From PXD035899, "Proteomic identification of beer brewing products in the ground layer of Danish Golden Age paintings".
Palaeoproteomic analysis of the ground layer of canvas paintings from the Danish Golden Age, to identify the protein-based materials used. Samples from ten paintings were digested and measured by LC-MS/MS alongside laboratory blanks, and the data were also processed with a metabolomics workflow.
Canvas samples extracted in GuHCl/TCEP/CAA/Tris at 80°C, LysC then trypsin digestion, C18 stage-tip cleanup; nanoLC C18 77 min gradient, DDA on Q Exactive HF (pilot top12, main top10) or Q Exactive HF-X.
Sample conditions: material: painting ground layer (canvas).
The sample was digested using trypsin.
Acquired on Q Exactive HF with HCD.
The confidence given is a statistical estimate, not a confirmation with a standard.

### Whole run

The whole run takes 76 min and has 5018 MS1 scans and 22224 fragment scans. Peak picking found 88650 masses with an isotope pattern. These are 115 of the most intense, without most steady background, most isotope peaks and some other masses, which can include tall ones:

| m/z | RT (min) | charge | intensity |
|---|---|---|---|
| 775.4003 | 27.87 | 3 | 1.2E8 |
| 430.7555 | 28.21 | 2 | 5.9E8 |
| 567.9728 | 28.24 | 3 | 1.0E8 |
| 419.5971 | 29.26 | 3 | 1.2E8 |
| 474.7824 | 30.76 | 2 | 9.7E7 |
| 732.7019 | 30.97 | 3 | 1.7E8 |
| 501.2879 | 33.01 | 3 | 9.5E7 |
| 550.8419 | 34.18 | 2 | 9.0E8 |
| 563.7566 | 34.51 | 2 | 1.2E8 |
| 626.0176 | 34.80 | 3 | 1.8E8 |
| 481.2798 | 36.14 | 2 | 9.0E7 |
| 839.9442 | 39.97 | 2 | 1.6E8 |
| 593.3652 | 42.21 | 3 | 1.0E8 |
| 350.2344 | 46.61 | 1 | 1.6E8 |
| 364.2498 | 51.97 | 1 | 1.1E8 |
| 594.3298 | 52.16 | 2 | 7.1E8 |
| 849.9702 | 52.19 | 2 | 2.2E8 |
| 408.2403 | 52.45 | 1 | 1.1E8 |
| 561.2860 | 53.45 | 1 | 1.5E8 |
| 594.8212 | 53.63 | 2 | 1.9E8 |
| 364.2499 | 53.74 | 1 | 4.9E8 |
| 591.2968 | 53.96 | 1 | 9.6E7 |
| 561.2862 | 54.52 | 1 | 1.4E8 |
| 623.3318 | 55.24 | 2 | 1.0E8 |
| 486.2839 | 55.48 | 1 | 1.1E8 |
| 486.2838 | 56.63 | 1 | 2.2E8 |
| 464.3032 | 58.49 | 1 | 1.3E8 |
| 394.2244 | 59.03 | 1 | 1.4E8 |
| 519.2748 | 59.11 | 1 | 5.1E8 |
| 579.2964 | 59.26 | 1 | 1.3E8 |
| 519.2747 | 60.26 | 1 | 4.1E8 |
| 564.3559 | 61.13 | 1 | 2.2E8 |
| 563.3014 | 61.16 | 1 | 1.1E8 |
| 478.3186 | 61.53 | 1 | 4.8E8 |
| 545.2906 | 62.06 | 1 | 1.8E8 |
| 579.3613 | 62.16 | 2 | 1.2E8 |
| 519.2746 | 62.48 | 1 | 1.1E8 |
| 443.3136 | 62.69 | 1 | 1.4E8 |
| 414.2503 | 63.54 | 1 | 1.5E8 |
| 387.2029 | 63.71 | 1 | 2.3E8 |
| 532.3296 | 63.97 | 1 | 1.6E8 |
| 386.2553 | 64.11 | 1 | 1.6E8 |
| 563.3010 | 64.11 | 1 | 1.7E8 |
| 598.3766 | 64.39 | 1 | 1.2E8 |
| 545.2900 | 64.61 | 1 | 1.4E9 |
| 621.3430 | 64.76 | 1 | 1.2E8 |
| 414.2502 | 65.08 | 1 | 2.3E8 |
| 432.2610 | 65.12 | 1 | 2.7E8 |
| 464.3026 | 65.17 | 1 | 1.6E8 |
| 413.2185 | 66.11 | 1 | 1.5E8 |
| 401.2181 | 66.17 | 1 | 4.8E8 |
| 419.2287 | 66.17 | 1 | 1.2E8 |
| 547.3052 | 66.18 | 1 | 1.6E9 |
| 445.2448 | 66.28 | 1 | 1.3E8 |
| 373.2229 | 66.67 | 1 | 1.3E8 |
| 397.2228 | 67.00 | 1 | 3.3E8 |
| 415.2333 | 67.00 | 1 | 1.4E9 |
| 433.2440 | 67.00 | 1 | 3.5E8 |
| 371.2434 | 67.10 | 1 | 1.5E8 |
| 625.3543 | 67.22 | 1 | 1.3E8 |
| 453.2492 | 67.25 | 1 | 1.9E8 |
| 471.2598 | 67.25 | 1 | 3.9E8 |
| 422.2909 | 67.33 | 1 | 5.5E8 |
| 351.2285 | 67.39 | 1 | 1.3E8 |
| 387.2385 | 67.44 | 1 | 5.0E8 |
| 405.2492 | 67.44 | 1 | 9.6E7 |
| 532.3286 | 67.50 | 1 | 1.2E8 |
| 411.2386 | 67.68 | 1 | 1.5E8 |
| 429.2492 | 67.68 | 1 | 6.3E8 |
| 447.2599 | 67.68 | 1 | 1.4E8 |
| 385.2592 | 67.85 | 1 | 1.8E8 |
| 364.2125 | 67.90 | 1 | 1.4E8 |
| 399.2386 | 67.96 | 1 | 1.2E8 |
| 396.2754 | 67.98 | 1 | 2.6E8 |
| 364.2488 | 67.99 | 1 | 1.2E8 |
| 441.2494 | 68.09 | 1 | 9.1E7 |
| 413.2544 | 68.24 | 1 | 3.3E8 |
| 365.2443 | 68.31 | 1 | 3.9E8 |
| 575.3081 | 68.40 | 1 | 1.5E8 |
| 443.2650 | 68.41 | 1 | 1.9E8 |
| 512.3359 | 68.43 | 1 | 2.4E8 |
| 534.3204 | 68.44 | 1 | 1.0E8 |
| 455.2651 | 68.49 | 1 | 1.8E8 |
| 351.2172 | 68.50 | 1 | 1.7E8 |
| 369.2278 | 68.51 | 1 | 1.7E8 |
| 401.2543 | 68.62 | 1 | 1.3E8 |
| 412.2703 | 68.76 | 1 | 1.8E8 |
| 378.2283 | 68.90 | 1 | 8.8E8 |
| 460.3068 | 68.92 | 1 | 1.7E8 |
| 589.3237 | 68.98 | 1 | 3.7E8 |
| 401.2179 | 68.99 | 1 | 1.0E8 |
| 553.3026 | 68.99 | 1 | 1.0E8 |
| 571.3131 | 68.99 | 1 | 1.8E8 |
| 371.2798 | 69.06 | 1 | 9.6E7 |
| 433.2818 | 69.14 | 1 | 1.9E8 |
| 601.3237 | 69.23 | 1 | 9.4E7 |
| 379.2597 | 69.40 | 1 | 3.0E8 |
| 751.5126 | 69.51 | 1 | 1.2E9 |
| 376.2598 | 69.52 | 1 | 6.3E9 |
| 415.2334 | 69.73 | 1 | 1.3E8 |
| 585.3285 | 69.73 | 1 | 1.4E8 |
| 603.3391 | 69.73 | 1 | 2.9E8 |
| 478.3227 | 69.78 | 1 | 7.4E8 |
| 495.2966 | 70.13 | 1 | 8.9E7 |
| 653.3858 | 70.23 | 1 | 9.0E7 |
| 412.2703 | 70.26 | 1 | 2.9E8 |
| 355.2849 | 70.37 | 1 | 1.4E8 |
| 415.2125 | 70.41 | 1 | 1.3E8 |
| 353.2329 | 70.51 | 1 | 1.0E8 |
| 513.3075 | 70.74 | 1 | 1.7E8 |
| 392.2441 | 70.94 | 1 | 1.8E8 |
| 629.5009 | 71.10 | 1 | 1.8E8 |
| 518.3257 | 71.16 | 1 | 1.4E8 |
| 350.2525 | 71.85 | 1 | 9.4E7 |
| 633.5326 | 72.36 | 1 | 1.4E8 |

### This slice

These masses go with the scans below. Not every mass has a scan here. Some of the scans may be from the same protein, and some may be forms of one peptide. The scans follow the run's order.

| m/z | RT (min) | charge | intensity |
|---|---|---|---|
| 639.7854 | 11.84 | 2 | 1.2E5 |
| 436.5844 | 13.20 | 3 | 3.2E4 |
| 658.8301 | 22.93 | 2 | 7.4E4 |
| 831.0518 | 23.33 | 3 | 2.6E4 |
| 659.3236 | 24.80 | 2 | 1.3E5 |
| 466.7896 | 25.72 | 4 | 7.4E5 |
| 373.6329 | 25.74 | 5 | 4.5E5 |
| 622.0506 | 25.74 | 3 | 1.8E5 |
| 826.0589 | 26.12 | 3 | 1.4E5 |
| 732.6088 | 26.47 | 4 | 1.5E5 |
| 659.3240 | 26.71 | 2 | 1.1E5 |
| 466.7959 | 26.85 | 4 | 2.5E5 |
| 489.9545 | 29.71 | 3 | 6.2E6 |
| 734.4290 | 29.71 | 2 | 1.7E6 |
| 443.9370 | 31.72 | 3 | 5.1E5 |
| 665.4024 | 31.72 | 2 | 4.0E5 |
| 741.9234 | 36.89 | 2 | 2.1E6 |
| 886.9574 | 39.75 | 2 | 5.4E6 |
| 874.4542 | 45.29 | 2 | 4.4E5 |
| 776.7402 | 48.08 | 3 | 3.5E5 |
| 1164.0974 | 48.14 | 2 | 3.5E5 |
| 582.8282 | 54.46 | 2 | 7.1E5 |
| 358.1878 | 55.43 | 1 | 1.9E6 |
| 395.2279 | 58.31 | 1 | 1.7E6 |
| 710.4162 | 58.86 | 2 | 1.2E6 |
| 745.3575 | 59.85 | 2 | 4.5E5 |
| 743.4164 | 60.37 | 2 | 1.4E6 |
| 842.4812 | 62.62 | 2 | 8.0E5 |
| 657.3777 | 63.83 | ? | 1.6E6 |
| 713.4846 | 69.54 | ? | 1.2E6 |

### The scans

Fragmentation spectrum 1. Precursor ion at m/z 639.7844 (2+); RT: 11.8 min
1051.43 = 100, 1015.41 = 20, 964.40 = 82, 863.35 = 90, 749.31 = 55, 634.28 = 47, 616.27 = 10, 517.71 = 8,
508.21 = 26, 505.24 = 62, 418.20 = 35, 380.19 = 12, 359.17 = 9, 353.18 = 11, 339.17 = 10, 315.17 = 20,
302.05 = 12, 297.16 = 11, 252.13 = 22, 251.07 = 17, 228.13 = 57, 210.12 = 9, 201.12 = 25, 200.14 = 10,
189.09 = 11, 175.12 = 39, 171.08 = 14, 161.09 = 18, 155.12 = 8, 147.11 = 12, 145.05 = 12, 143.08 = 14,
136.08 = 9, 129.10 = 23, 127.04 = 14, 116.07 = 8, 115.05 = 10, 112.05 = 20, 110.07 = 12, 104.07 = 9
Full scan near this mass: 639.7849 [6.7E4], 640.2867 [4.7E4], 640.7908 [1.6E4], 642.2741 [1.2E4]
Call: GGLSTNDESGGER (almost certain)
Fragment ions: 175.12 is y1; 418.20 is y4; 505.24 is y5; 634.28 is y6; 749.31 is y7; 863.35 is y8; 964.40 is y9; 1051.43 is y10; 115.05 is b2; 228.13 is b3; 315.17 is b4; 616.27 is y6-H2O; 210.12 is b3-H2O; 297.16 is b4-H2O; 200.14 is a3; 161.09 is ST-CO internal; 171.08 is ST-H2O internal; 189.09 is ST internal; 201.12 is LS internal

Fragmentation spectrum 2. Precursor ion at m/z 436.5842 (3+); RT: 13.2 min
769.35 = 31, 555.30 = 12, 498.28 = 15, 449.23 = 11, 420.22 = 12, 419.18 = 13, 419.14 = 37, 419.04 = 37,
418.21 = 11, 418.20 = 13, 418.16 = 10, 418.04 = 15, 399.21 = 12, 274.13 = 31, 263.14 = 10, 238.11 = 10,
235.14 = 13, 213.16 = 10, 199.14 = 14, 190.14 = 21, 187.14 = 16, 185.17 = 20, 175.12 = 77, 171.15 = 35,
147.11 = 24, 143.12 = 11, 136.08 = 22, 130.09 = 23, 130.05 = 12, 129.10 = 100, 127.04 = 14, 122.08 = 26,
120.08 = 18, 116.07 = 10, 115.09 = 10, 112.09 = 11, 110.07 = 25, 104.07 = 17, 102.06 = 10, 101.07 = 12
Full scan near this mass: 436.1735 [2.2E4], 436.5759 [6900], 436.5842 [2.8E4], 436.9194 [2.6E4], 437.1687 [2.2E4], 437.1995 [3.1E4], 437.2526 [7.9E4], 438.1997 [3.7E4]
Call: VVIVKPHDEGSK (highly likely)
Fragment ions: 147.11 is y1; 769.35 is y7; 449.23 is y8(2+); 555.30 is y10(2+); 199.14 is b2; 129.10 is y1-H2O; 130.09 is y1-NH3; 171.15 is a2; 102.06 is Imm-E; 110.07 is Imm-H

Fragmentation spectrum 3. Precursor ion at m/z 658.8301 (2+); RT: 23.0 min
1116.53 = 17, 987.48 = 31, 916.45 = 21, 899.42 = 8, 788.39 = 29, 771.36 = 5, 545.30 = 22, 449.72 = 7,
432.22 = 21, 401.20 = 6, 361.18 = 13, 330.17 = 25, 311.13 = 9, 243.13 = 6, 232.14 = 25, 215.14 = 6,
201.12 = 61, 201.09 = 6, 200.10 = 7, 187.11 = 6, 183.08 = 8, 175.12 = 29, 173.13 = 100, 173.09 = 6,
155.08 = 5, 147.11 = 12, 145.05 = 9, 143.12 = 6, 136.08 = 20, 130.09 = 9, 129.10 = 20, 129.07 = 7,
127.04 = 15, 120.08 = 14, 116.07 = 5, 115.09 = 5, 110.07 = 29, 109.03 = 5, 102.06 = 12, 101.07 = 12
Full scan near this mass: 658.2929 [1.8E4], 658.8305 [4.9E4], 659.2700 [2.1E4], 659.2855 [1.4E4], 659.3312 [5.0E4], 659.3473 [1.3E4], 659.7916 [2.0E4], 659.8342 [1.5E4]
Call: SLEAQENLAEGR (almost certain)
Fragment ions: 175.12 is y1; 232.14 is y2; 361.18 is y3; 432.22 is y4; 545.30 is y5; 788.39 is y7; 916.45 is y8; 987.48 is y9; 1116.53 is y10; 201.12 is b2; 330.17 is b3; 401.20 is b4; 771.36 is y7-NH3; 899.42 is y8-NH3; 449.72 is y8-H2O(2+); 173.13 is a2; 173.09 is EA-CO internal; 183.08 is EA-H2O internal; 200.10 is AQ internal; 201.09 is EA internal; 215.14 is LE-CO internal; 243.13 is LE internal; 101.07 is Imm-Q; 102.06 is Imm-E

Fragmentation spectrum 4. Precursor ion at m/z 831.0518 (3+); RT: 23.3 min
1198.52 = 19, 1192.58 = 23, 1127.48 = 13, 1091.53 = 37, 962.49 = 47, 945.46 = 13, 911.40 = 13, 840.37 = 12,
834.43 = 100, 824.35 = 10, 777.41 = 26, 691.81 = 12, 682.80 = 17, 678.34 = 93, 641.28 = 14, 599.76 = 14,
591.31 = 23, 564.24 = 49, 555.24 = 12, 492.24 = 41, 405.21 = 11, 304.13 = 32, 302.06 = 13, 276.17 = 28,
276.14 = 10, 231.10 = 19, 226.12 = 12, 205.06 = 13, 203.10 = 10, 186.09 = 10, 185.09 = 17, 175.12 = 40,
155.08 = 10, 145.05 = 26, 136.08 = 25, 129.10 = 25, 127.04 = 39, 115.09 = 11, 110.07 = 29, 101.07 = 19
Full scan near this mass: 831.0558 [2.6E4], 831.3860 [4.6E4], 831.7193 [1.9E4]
Call: M(+15.99)GVVGHDQATDATTEQGVSVSETR (highly likely)
Fragment ions: 175.12 is y1; 276.17 is y2; 405.21 is y3; 492.24 is y4; 591.31 is y5; 678.34 is y6; 777.41 is y7; 834.43 is y8; 962.49 is y9; 1091.53 is y10; 1192.58 is y11; 205.06 is b2; 304.13 is b3; 840.37 is b8; 911.40 is b9; 1127.48 is b11; 564.24 is b11(2+); 1198.52 is b12; 599.76 is b12(2+); 945.46 is y9-NH3; 555.24 is b11-H2O(2+); 641.28 is b13-H2O(2+); 691.81 is b14-H2O(2+); 276.14 is a3; 185.09 is TT-H2O internal; 186.09 is QG internal; 203.10 is TT internal; 231.10 is TE internal; 101.07 is Imm-Q; 110.07 is Imm-H

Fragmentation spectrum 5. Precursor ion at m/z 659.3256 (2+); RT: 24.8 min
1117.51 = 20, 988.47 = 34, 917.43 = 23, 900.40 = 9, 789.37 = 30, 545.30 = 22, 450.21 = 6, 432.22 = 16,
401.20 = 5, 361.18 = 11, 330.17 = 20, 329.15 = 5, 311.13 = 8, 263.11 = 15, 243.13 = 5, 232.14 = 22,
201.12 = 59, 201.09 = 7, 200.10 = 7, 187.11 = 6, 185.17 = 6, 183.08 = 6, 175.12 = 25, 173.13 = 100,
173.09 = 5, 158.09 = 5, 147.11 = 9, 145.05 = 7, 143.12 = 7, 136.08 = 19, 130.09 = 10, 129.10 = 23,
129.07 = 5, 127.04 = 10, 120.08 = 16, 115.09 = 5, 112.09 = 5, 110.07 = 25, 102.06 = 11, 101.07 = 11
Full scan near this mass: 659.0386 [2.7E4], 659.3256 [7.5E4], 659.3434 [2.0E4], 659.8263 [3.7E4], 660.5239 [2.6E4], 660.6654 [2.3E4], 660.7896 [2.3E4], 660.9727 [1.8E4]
Call: SLEAQQ(+0.98)N(+0.98)LAEGR (almost certain)
Fragment ions: 175.12 is y1; 232.14 is y2; 361.18 is y3; 432.22 is y4; 545.30 is y5; 789.37 is y7; 917.43 is y8; 988.47 is y9; 1117.51 is y10; 201.12 is b2; 330.17 is b3; 401.20 is b4; 158.09 is y1-NH3; 900.40 is y8-NH3; 450.21 is y8-H2O(2+); 173.13 is a2; 173.09 is EA-CO internal; 183.08 is EA-H2O internal; 200.10 is AQ internal; 201.09 is EA internal; 243.13 is LE internal; 311.13 is EAQ-H2O internal; 329.15 is EAQ internal; 101.07 is Imm-Q; 102.06 is Imm-E; 112.09 is Imm-R-NH3

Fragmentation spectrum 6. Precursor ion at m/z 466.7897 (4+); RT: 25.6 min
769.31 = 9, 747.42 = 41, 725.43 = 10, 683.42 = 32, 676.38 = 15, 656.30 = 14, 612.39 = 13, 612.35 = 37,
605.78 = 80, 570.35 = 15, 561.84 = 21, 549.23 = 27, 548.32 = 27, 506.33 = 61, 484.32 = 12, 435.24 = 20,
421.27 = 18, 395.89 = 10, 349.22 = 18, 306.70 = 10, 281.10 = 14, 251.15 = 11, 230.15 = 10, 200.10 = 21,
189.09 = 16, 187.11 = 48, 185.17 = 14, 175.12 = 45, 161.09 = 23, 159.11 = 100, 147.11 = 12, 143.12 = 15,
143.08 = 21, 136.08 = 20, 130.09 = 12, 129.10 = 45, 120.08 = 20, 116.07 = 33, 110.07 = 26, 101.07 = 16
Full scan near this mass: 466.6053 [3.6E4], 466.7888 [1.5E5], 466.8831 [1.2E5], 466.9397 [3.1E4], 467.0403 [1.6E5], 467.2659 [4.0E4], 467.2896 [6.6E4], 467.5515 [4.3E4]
Call: ILRDNIQGITKPAIRR (highly likely)
Fragment ions: 175.12 is y1; 612.39 is y5; 306.70 is y5(2+); 421.27 is y7(2+); 506.33 is y9(2+); 570.35 is y10(2+); 612.35 is b5; 725.43 is b6; 561.84 is y10-NH3(2+); 101.07 is Imm-Q

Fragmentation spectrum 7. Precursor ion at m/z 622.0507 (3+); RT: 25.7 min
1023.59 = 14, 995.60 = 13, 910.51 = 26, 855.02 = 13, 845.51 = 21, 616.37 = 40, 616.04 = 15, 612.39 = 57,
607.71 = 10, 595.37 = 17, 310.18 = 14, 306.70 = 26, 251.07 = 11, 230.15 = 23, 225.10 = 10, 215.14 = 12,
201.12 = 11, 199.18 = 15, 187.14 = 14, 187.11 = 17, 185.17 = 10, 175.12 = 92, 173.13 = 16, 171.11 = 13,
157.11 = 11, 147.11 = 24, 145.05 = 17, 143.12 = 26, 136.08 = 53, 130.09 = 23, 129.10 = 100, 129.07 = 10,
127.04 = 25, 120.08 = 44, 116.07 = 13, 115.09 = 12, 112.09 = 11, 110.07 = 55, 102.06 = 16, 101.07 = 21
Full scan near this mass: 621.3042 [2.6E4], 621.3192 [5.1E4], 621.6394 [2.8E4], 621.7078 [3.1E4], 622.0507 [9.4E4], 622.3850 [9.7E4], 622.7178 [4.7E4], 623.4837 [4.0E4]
Same neutral mass as scan 6, in a different charge state and at about the same time. The peaks in common include that scan's y1, y5 and y5(2+).
Call: ILRDNIQGITKPAIRR (highly likely)
Fragment ions: 175.12 is y1; 612.39 is y5; 306.70 is y5(2+); 910.51 is b8; 1023.59 is b9; 845.51 is b15(2+); 157.11 is y1-H2O; 595.37 is y5-NH3; 199.18 is a2; 995.60 is a9; 616.04 is p-H2O(3+); 616.37 is p-NH3(3+); 101.07 is Imm-Q; 112.09 is Imm-R-NH3

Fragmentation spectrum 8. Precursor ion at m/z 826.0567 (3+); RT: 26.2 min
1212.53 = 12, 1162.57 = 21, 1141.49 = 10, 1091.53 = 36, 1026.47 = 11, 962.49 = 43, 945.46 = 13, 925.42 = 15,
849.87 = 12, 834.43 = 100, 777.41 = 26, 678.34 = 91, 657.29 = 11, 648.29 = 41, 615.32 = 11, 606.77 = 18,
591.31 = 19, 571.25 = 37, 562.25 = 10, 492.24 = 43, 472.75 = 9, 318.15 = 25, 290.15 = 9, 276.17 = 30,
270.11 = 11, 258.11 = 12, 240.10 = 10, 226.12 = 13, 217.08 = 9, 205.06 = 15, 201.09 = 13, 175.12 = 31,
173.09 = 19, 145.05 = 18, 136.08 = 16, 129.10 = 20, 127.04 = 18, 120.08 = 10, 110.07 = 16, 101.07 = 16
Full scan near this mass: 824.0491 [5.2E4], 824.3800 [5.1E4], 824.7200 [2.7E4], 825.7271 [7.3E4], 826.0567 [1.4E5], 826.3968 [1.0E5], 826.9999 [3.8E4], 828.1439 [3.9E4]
Call: M(+15.99)GLVGHDQATDATAEQGVSVSETR selected as M+1 (almost certain)
Fragment ions: 175.12 is y1; 276.17 is y2; 492.24 is y4; 591.31 is y5; 678.34 is y6; 777.41 is y7; 834.43 is y8; 962.49 is y9; 1091.53 is y10; 1162.57 is y11; 205.06 is b2; 318.15 is b3; 925.42 is b9; 1026.47 is b10; 1141.49 is b11; 571.25 is b11(2+); 1212.53 is b12; 606.77 is b12(2+); 657.29 is b13(2+); 849.87 is b17(2+); 945.46 is y9-NH3; 472.75 is y9-H2O(2+); 562.25 is b11-H2O(2+); 648.29 is b13-H2O(2+); 290.15 is a3; 173.09 is AT internal; 201.09 is AE internal; 217.08 is TD internal; 240.10 is EQ-H2O internal; 258.11 is EQ internal; 101.07 is Imm-Q; 110.07 is Imm-H

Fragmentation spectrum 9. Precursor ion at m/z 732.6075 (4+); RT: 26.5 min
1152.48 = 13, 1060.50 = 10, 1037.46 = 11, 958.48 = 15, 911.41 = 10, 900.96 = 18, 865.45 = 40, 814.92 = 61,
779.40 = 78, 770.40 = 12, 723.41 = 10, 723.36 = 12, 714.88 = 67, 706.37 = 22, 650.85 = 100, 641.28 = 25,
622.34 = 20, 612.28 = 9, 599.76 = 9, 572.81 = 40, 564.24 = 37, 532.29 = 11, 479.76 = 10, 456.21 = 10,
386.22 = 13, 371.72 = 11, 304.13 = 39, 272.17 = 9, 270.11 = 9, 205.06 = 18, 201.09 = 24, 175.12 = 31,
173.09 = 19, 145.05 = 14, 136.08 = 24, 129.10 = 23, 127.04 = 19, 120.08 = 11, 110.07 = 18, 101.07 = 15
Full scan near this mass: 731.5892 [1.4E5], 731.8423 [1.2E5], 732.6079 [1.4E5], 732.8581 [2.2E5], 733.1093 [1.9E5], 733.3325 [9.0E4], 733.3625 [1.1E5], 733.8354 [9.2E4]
Call: M(+15.99)GVVGHDQATDATAEQGVSVSETRVPGGR (almost certain)
Fragment ions: 175.12 is y1; 386.22 is y4; 371.72 is y7(2+); 479.76 is y9(2+); 572.81 is y11(2+); 622.34 is y12(2+); 650.85 is y13(2+); 714.88 is y14(2+); 779.40 is y15(2+); 814.92 is y16(2+); 865.45 is y17(2+); 900.96 is y18(2+); 958.48 is y19(2+); 205.06 is b2; 304.13 is b3; 911.41 is b9; 456.21 is b9(2+); 564.24 is b11(2+); 599.76 is b12(2+); 706.37 is y14-NH3(2+); 770.40 is y15-H2O(2+); 641.28 is b13-H2O(2+); 173.09 is AT internal; 201.09 is AE internal; 101.07 is Imm-Q; 110.07 is Imm-H

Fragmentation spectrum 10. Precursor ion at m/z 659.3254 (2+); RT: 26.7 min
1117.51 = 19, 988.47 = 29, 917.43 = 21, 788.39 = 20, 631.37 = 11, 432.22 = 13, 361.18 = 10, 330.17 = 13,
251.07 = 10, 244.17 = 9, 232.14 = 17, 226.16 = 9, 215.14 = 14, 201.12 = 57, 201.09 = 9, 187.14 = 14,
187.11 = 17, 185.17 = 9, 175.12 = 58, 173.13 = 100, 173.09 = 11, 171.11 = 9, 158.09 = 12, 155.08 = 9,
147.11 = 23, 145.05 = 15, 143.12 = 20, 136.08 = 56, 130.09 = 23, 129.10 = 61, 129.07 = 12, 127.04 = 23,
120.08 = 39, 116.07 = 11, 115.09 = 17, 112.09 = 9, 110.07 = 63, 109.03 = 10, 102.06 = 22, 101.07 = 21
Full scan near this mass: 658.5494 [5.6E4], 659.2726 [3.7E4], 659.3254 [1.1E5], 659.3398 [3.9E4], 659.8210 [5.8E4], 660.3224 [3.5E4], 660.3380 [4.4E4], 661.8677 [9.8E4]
Same precursor as scan 5, but 2 min later. A modification may sit on another residue here, which would move the fragments between the two sites. Recurring here: scan 5's b3, y1, y2, y3, y4, y8, y9 and y10.
Call: SLEAQ(+0.98)Q(+0.98)NLAEGR (about even); alternatively SLEAQ(+0.98)QN(+0.98)LAEGR (about even)
Fragment ions, assuming the first: 175.12 is y1; 232.14 is y2; 361.18 is y3; 432.22 is y4; 788.39 is y7; 917.43 is y8; 988.47 is y9; 1117.51 is y10; 201.12 is b2; 330.17 is b3; 158.09 is y1-NH3; 173.13 is a2; 102.06 is Imm-E; 112.09 is Imm-R-NH3

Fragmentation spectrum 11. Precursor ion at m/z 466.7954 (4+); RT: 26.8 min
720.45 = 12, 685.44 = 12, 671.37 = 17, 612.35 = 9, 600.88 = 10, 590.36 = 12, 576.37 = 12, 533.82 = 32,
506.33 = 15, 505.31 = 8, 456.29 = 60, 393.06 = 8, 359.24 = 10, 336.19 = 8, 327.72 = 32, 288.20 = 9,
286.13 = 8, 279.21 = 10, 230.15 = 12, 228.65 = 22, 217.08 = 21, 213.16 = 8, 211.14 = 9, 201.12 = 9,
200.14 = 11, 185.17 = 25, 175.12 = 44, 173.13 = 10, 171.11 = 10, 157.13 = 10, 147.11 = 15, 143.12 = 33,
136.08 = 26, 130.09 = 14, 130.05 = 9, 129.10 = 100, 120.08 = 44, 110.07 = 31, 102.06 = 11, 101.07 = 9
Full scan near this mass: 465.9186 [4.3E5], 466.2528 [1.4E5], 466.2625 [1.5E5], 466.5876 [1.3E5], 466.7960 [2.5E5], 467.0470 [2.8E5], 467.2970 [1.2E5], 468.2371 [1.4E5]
Call: no reliable match

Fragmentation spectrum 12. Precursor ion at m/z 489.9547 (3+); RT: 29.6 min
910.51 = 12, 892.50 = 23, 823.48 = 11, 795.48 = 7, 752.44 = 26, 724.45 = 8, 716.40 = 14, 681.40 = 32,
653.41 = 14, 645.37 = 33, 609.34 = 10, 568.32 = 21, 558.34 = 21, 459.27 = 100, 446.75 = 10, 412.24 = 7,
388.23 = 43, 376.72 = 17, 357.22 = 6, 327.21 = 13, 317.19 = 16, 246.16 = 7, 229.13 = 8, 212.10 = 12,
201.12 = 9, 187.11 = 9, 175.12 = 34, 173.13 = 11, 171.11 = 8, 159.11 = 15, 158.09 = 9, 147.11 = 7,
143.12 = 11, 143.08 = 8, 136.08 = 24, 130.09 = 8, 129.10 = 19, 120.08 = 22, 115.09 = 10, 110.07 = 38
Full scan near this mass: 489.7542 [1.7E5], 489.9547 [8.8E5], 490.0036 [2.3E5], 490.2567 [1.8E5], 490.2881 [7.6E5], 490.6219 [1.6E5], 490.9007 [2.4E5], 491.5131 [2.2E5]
Call: TVRPGGIAASVAAAAR (almost certain)
Fragment ions: 175.12 is y1; 246.16 is y2; 317.19 is y3; 388.23 is y4; 459.27 is y5; 558.34 is y6; 645.37 is y7; 716.40 is y8; 201.12 is b2; 357.22 is b3; 568.32 is b6; 681.40 is b7; 752.44 is b8; 376.72 is b8(2+); 823.48 is b9; 412.24 is b9(2+); 910.51 is b10; 158.09 is y1-NH3; 229.13 is y2-NH3; 892.50 is b10-H2O; 446.75 is b10-H2O(2+); 173.13 is a2; 653.41 is a7; 724.45 is a8; 795.48 is a9; 115.09 is AA-CO internal; 143.08 is AA internal; 143.12 is GI-CO internal; 159.11 is SV-CO internal; 171.11 is GI internal; 187.11 is SV internal; 212.10 is PGG internal

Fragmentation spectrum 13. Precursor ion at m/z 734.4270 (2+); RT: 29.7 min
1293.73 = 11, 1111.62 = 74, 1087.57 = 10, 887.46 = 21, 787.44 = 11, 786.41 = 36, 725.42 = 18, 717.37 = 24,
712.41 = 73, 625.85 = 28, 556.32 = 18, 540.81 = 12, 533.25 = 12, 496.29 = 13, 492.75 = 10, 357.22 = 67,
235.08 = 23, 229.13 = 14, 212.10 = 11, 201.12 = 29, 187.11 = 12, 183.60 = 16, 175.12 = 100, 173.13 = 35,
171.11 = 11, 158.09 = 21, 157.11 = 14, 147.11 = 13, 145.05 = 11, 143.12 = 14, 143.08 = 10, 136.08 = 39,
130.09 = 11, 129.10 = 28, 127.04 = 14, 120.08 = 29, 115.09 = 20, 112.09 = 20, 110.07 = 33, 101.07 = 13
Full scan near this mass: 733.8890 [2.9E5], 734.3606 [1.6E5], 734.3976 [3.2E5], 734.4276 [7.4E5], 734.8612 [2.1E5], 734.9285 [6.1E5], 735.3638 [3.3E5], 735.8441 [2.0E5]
The same neutral mass as scan 12, in a different charge state and at about the same time. Shared peaks include that scan's b2, b3 and y1.
Call: TVRPGGIAASVAAAAR (highly likely)
Fragment ions: 175.12 is y1; 787.44 is y9; 1111.62 is y13; 556.32 is y13(2+); 201.12 is b2; 357.22 is b3; 540.81 is b12(2+); 1293.73 is b15; 157.11 is y1-H2O; 158.09 is y1-NH3; 229.13 is y2-NH3; 625.85 is y14-NH3(2+); 496.29 is b11-H2O(2+); 173.13 is a2; 725.42 is p-H2O(2+); 115.09 is AA-CO internal; 143.08 is AA internal; 143.12 is GI-CO internal; 171.11 is GI internal; 187.11 is SV internal; 212.10 is PGG internal; 112.09 is Imm-R-NH3

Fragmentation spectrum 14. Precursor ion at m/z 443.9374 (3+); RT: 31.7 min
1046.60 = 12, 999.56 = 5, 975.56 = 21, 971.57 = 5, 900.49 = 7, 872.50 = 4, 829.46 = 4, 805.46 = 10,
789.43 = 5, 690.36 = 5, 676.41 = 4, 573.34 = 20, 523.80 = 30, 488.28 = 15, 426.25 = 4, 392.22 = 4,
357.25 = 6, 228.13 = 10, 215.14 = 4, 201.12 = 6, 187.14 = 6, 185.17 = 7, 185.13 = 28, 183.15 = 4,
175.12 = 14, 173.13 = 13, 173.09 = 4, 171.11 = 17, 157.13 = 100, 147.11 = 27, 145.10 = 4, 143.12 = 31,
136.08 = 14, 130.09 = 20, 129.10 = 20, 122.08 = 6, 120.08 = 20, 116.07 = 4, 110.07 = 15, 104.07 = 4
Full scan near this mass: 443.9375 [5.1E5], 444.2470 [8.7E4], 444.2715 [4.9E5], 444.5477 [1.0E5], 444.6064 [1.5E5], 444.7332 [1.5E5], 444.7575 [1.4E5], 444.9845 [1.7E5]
Call: ALVAGIERYPLK (almost certain)
Fragment ions: 147.11 is y1; 357.25 is y3; 676.41 is y5; 805.46 is y6; 975.56 is y8; 488.28 is y8(2+); 1046.60 is y9; 523.80 is y9(2+); 573.34 is y10(2+); 185.13 is b2; 129.10 is y1-H2O; 130.09 is y1-NH3; 157.13 is a2; 143.12 is VA-CO internal; 171.11 is VA internal; 228.13 is VAG internal; 136.08 is Imm-Y

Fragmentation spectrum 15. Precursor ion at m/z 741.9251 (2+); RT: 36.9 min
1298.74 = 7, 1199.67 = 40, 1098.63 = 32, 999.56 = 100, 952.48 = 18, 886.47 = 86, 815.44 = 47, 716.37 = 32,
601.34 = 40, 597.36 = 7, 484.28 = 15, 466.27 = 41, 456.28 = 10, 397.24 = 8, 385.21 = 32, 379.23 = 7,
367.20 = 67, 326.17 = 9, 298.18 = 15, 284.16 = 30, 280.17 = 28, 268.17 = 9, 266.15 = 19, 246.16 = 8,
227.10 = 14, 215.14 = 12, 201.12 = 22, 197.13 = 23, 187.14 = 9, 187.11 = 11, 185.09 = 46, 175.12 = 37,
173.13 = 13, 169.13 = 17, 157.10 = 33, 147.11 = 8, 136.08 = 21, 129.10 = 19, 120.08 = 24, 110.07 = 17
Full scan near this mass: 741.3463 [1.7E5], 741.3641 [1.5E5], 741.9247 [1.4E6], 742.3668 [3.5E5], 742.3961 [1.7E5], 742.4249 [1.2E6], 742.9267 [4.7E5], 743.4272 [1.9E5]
Call: SPVTVLAVDNAAVAR (almost certain)
Fragment ions: 175.12 is y1; 246.16 is y2; 601.34 is y6; 716.37 is y7; 815.44 is y8; 886.47 is y9; 999.56 is y10; 1098.63 is y11; 1199.67 is y12; 1298.74 is y13; 185.09 is b2; 284.16 is b3; 385.21 is b4; 484.28 is b5; 597.36 is b6; 266.15 is b3-H2O; 367.20 is b4-H2O; 466.27 is b5-H2O; 157.10 is a2; 456.28 is a5; 169.13 is PV-CO internal; 173.13 is VT-CO internal; 197.13 is PV internal; 201.12 is VT internal; 280.17 is PVT-H2O internal; 298.18 is PVT internal; 397.24 is PVTV internal

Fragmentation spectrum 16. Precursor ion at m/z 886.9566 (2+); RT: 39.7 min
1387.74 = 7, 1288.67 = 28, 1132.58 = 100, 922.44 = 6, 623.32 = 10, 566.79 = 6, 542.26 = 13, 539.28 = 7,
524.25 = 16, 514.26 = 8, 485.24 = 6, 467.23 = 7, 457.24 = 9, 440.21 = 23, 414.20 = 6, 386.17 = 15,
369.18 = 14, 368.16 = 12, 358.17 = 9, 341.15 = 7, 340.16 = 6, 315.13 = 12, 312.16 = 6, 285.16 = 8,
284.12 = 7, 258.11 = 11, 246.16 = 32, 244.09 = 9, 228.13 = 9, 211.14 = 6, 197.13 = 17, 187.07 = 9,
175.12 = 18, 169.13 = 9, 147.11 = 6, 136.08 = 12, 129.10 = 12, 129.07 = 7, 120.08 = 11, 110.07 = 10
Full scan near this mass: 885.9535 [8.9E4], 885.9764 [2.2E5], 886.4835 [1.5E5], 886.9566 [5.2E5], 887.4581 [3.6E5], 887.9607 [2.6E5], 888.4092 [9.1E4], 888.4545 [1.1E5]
Call: AGEGAVGVPLFQAQSDAR (more likely than not)
Fragment ions: 175.12 is y1; 246.16 is y2; 922.44 is y8; 1132.58 is y10; 566.79 is y10(2+); 1288.67 is y12; 1387.74 is y13; 129.07 is b2; 258.11 is b3; 315.13 is b4; 386.17 is b5; 485.24 is b6; 542.26 is b7; 368.16 is b5-H2O; 467.23 is b6-H2O; 524.25 is b7-H2O; 623.32 is b8-H2O; 358.17 is a5; 457.24 is a6; 514.26 is a7; 169.13 is VP-CO internal; 187.07 is GE internal; 197.13 is VP internal; 211.14 is PL internal; 228.13 is GAV internal; 244.09 is GEG internal; 285.16 is GAVG internal; 120.08 is Imm-F

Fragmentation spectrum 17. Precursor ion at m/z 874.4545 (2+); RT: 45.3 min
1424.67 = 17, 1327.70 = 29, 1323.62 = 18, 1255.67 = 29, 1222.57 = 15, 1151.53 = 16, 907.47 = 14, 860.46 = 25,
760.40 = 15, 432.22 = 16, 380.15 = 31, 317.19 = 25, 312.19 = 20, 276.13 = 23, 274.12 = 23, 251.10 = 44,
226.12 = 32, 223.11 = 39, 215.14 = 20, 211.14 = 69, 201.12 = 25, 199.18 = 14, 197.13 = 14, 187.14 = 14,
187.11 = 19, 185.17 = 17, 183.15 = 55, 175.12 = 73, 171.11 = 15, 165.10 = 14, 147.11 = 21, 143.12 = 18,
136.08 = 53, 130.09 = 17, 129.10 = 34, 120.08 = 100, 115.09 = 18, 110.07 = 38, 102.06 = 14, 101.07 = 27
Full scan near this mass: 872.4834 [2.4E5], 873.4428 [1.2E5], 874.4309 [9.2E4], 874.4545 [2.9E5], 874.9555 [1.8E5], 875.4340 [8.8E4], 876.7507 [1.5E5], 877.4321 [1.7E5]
Call: IPLTTADEFSAAVDAAR (almost certain)
Fragment ions: 175.12 is y1; 317.19 is y3; 432.22 is y4; 760.40 is y8; 907.47 is y9; 1151.53 is y11; 1222.57 is y12; 1323.62 is y13; 1424.67 is y14; 211.14 is b2; 183.15 is a2; 312.19 is PLT internal; 102.06 is Imm-E; 120.08 is Imm-F

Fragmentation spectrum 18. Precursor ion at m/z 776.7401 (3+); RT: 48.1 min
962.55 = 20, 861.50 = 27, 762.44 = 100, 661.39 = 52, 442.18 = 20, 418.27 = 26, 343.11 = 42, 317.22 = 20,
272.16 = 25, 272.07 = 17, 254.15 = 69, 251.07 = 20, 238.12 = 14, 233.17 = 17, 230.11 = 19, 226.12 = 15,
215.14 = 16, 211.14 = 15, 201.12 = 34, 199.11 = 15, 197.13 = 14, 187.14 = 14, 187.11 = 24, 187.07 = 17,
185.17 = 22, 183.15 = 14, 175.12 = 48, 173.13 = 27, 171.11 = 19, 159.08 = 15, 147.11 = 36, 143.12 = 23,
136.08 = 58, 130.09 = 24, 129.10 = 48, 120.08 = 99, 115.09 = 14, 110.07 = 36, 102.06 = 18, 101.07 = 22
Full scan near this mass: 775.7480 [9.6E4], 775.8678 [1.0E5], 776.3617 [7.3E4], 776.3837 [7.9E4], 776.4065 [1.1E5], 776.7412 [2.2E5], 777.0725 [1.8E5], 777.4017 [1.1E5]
Call: GTIFFTQEGEGPTTVTGSVTGLK selected as M+1 (highly likely)
Fragment ions: 147.11 is y1; 317.22 is y3; 418.27 is y4; 661.39 is y7; 762.44 is y8; 861.50 is y9; 962.55 is y10; 159.08 is b2; 272.16 is b3; 129.10 is y1-H2O; 130.09 is y1-NH3; 201.12 is y4-NH3(2+); 254.15 is b3-H2O; 143.12 is GL-CO internal; 171.11 is GL internal; 187.07 is EG internal; 187.11 is SV internal; 187.14 is TI-CO internal; 197.13 is TI-H2O internal; 199.11 is PT internal; 215.14 is TI internal; 230.11 is TQ internal; 101.07 is Imm-Q; 102.06 is Imm-E; 120.08 is Imm-F

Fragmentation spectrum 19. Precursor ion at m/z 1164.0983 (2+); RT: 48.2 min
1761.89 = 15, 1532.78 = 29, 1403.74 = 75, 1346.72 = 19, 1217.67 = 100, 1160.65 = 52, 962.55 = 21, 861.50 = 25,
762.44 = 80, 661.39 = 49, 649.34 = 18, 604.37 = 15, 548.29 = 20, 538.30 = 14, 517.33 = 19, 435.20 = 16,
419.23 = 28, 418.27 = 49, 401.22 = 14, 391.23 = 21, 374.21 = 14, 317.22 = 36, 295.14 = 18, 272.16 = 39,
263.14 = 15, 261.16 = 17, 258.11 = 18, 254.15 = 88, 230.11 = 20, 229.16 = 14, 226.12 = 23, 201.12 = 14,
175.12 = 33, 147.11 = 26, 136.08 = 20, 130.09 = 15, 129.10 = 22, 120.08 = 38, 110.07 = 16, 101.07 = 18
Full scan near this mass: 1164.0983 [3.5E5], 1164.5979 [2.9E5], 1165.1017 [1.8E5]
Call: GTIFFTQEGEGPTTVTGSVTGLK (almost certain)
Fragment ions: 147.11 is y1; 317.22 is y3; 418.27 is y4; 517.33 is y5; 604.37 is y6; 661.39 is y7; 762.44 is y8; 861.50 is y9; 962.55 is y10; 1160.65 is y12; 1217.67 is y13; 1346.72 is y14; 1403.74 is y15; 1532.78 is y16; 1761.89 is y18; 272.16 is b3; 419.23 is b4; 129.10 is y1-H2O; 130.09 is y1-NH3; 254.15 is b3-H2O; 401.22 is b4-H2O; 548.29 is b5-H2O; 649.34 is b6-H2O; 391.23 is a4; 201.12 is TV internal; 230.11 is TQ internal; 258.11 is QE internal; 261.16 is IF internal; 295.14 is FF internal; 101.07 is Imm-Q; 120.08 is Imm-F

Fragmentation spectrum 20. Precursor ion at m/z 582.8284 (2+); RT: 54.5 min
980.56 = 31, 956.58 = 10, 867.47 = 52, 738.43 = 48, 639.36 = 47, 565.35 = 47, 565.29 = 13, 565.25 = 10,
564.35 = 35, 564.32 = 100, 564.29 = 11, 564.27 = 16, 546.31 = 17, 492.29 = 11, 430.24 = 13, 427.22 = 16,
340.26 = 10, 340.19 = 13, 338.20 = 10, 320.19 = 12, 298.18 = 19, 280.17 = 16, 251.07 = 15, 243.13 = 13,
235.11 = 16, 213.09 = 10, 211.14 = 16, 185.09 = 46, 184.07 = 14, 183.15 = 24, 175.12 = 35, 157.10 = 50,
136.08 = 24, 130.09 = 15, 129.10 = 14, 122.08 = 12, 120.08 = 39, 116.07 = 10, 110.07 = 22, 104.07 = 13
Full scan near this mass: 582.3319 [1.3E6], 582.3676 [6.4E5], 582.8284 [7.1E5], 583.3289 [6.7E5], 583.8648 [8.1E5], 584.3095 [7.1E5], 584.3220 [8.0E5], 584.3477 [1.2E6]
Call: SPLEVFVAFR (almost certain)
Fragment ions: 175.12 is y1; 492.29 is y4; 639.36 is y5; 320.19 is y5(2+); 738.43 is y6; 867.47 is y7; 980.56 is y8; 185.09 is b2; 298.18 is b3; 427.22 is b4; 280.17 is b3-H2O; 157.10 is a2; 183.15 is PL-CO internal; 211.14 is PL internal; 243.13 is LE internal; 340.19 is PLE internal; 120.08 is Imm-F

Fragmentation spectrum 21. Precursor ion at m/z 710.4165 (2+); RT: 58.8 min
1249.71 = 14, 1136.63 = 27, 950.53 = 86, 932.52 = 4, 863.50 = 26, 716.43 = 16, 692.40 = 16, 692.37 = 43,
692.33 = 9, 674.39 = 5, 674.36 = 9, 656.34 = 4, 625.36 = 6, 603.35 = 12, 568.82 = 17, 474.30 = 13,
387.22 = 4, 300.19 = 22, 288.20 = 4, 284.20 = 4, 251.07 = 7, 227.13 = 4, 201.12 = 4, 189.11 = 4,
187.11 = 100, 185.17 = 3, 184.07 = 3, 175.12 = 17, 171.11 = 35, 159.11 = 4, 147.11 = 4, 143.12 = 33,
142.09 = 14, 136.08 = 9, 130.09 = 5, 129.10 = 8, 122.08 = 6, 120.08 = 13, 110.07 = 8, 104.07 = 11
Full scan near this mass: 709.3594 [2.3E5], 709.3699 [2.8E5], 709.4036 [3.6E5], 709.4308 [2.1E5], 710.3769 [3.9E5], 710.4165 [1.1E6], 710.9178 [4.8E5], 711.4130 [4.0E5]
Call: AVLK(+58.01)SFLESVIR (more likely than not)
Fragment ions: 175.12 is y1; 288.20 is y2; 474.30 is y4; 603.35 is y5; 716.43 is y6; 863.50 is y7; 950.53 is y8; 1136.63 is y9; 568.82 is y9(2+); 1249.71 is y10; 625.36 is y10(2+); 171.11 is b2; 284.20 is b3; 932.52 is y8-H2O; 143.12 is a2; 159.11 is SV-CO internal; 187.11 is SV internal; 300.19 is LK(+58.01) internal; 387.22 is LK(+58.01)S internal; 120.08 is Imm-F

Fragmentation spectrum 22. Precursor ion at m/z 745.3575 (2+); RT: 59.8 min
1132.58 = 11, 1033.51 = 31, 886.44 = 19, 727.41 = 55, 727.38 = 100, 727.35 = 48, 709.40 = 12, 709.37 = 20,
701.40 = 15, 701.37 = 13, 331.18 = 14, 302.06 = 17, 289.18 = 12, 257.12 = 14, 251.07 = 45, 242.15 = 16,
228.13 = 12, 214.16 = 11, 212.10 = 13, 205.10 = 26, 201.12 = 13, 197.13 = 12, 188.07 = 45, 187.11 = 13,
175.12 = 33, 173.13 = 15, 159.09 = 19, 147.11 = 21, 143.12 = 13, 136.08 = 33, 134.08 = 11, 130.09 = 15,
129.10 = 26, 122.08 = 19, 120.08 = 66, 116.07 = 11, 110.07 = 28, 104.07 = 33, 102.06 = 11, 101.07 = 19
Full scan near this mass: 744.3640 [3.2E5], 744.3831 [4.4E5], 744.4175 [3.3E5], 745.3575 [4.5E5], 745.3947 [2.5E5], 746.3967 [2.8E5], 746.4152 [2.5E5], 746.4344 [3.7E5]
Call: unidentified

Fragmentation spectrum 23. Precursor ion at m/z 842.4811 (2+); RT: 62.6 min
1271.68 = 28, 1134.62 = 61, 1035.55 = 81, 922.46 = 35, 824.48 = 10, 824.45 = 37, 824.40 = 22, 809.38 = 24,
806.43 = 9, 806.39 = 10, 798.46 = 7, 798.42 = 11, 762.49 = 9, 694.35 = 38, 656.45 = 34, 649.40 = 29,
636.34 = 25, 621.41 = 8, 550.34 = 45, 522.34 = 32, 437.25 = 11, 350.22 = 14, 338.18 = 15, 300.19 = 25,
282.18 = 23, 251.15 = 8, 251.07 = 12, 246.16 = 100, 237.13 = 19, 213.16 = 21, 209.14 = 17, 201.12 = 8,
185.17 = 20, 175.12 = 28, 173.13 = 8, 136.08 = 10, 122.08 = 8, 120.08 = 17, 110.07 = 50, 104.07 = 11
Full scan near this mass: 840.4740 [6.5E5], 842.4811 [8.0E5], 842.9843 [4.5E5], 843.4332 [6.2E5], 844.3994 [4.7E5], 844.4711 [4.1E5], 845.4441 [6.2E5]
Call: VLSLHVLLDYLGDAR (almost certain)
Fragment ions: 175.12 is y1; 246.16 is y2; 694.35 is y6; 809.38 is y7; 922.46 is y8; 1035.55 is y9; 1134.62 is y10; 1271.68 is y11; 636.34 is y11(2+); 213.16 is b2; 300.19 is b3; 550.34 is b5; 649.40 is b6; 762.49 is b7; 282.18 is b3-H2O; 185.17 is a2; 522.34 is a5; 621.41 is a6; 173.13 is LS-CO internal; 201.12 is LS internal; 209.14 is HV-CO internal; 237.13 is HV internal; 251.15 is LH internal; 338.18 is SLH internal; 350.22 is LHV internal; 437.25 is SLHV internal; 110.07 is Imm-H; 136.08 is Imm-Y

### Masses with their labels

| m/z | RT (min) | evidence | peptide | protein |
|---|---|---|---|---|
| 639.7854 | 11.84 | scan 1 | GGLSTNDESGGER | a variant or close relative of EM |
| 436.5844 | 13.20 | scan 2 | VVIVKPHDEGSK | RPL27A (or a close relative) |
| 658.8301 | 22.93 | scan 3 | SLEAQENLAEGR | EM |
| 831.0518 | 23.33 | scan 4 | M(+15.99)GVVGHDQATDATTEQGVSVSETR | a variant or close relative of SMP domain-containing protein (A0A9R1G6V2) |
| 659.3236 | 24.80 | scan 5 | SLEAQQ(+0.98)N(+0.98)LAEGR | a variant or close relative of EM |
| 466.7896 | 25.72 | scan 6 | ILRDNIQGITKPAIRR | HHF1 |
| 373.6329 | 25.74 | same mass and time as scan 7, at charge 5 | ILRDNIQGITKPAIRR | HHF1 |
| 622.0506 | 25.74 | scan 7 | ILRDNIQGITKPAIRR | HHF1 |
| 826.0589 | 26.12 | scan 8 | M(+15.99)GLVGHDQATDATAEQGVSVSETR selected as M+1 | a variant or close relative of SMP domain-containing protein (A0A9R1G6V2) |
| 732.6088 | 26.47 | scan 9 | M(+15.99)GVVGHDQATDATAEQGVSVSETRVPGGR | SMP domain-containing protein (A0A9R1G6V2) |
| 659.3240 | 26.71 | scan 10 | SLEAQ(+0.98)Q(+0.98)NLAEGR (site uncertain) | a variant or close relative of EM |
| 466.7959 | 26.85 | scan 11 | unlabelled | - |
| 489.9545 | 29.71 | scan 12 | TVRPGGIAASVAAAAR | SMP domain-containing protein (A0A9R1G6V2) |
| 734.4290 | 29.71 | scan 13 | TVRPGGIAASVAAAAR | SMP domain-containing protein (A0A9R1G6V2) |
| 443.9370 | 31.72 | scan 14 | ALVAGIERYPLK | RPL27A |
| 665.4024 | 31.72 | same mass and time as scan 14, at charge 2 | ALVAGIERYPLK | RPL27A |
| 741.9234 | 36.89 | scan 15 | SPVTVLAVDNAAVAR | Fasciclin-like protein FLA31 (A0A9R1MZA8) |
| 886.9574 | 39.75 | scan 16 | AGEGAVGVPLFQAQSDAR (uncertain) | - |
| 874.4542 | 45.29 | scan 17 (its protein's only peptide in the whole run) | IPLTTADEFSAAVDAAR | methylmalonate-semialdehyde dehydrogenase (CoA acylating) (A0A3B6CDE3) (rests on one peptide) |
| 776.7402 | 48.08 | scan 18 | GTIFFTQEGEGPTTVTGSVTGLK selected as M+1 | Superoxide dismutase [Cu-Zn] (A0A3B6ASA5) |
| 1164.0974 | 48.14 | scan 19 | GTIFFTQEGEGPTTVTGSVTGLK | Superoxide dismutase [Cu-Zn] (A0A3B6ASA5) |
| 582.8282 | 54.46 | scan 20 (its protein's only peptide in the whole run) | SPLEVFVAFR | oligopeptidase A (A0A9R1LEP1) (rests on one peptide) |
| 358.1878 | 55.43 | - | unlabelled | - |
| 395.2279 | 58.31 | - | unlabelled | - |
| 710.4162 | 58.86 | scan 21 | AVLK(+58.01)SFLESVIR (uncertain) | HHF1, if the peptide is right |
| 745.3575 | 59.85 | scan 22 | unlabelled | - |
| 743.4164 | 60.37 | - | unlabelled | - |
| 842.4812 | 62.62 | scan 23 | VLSLHVLLDYLGDAR | Fasciclin-like protein FLA31 (A0A9R1MZA8) |
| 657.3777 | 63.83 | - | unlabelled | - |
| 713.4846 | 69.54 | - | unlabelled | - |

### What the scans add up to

- Scans 1, 3, 5 and 10: 3 peptides of Em protein (EM, P04568, Triticum aestivum) or of its close relatives.
- Scans 2 and 14: 2 peptides of Large ribosomal subunit protein eL27A (RPL27A, P0C2H6, Saccharomyces cerevisiae). These scans cover residues 23-34 and 41-52 of its 136 residues. 1 of the peptides could also come from a close relative.
- Scans 4, 8, 9, 12 and 13: 4 peptides of SMP domain-containing protein (CFC21_051088, A0A9R1G6V2, Triticum aestivum) or of its close relatives.
- Scans 15 and 23: 2 peptides of Fasciclin-like protein FLA31 (CFC21_097162, A0A9R1MZA8, Triticum aestivum). These scans cover residues 63-77 and 91-105 of its 298 residues.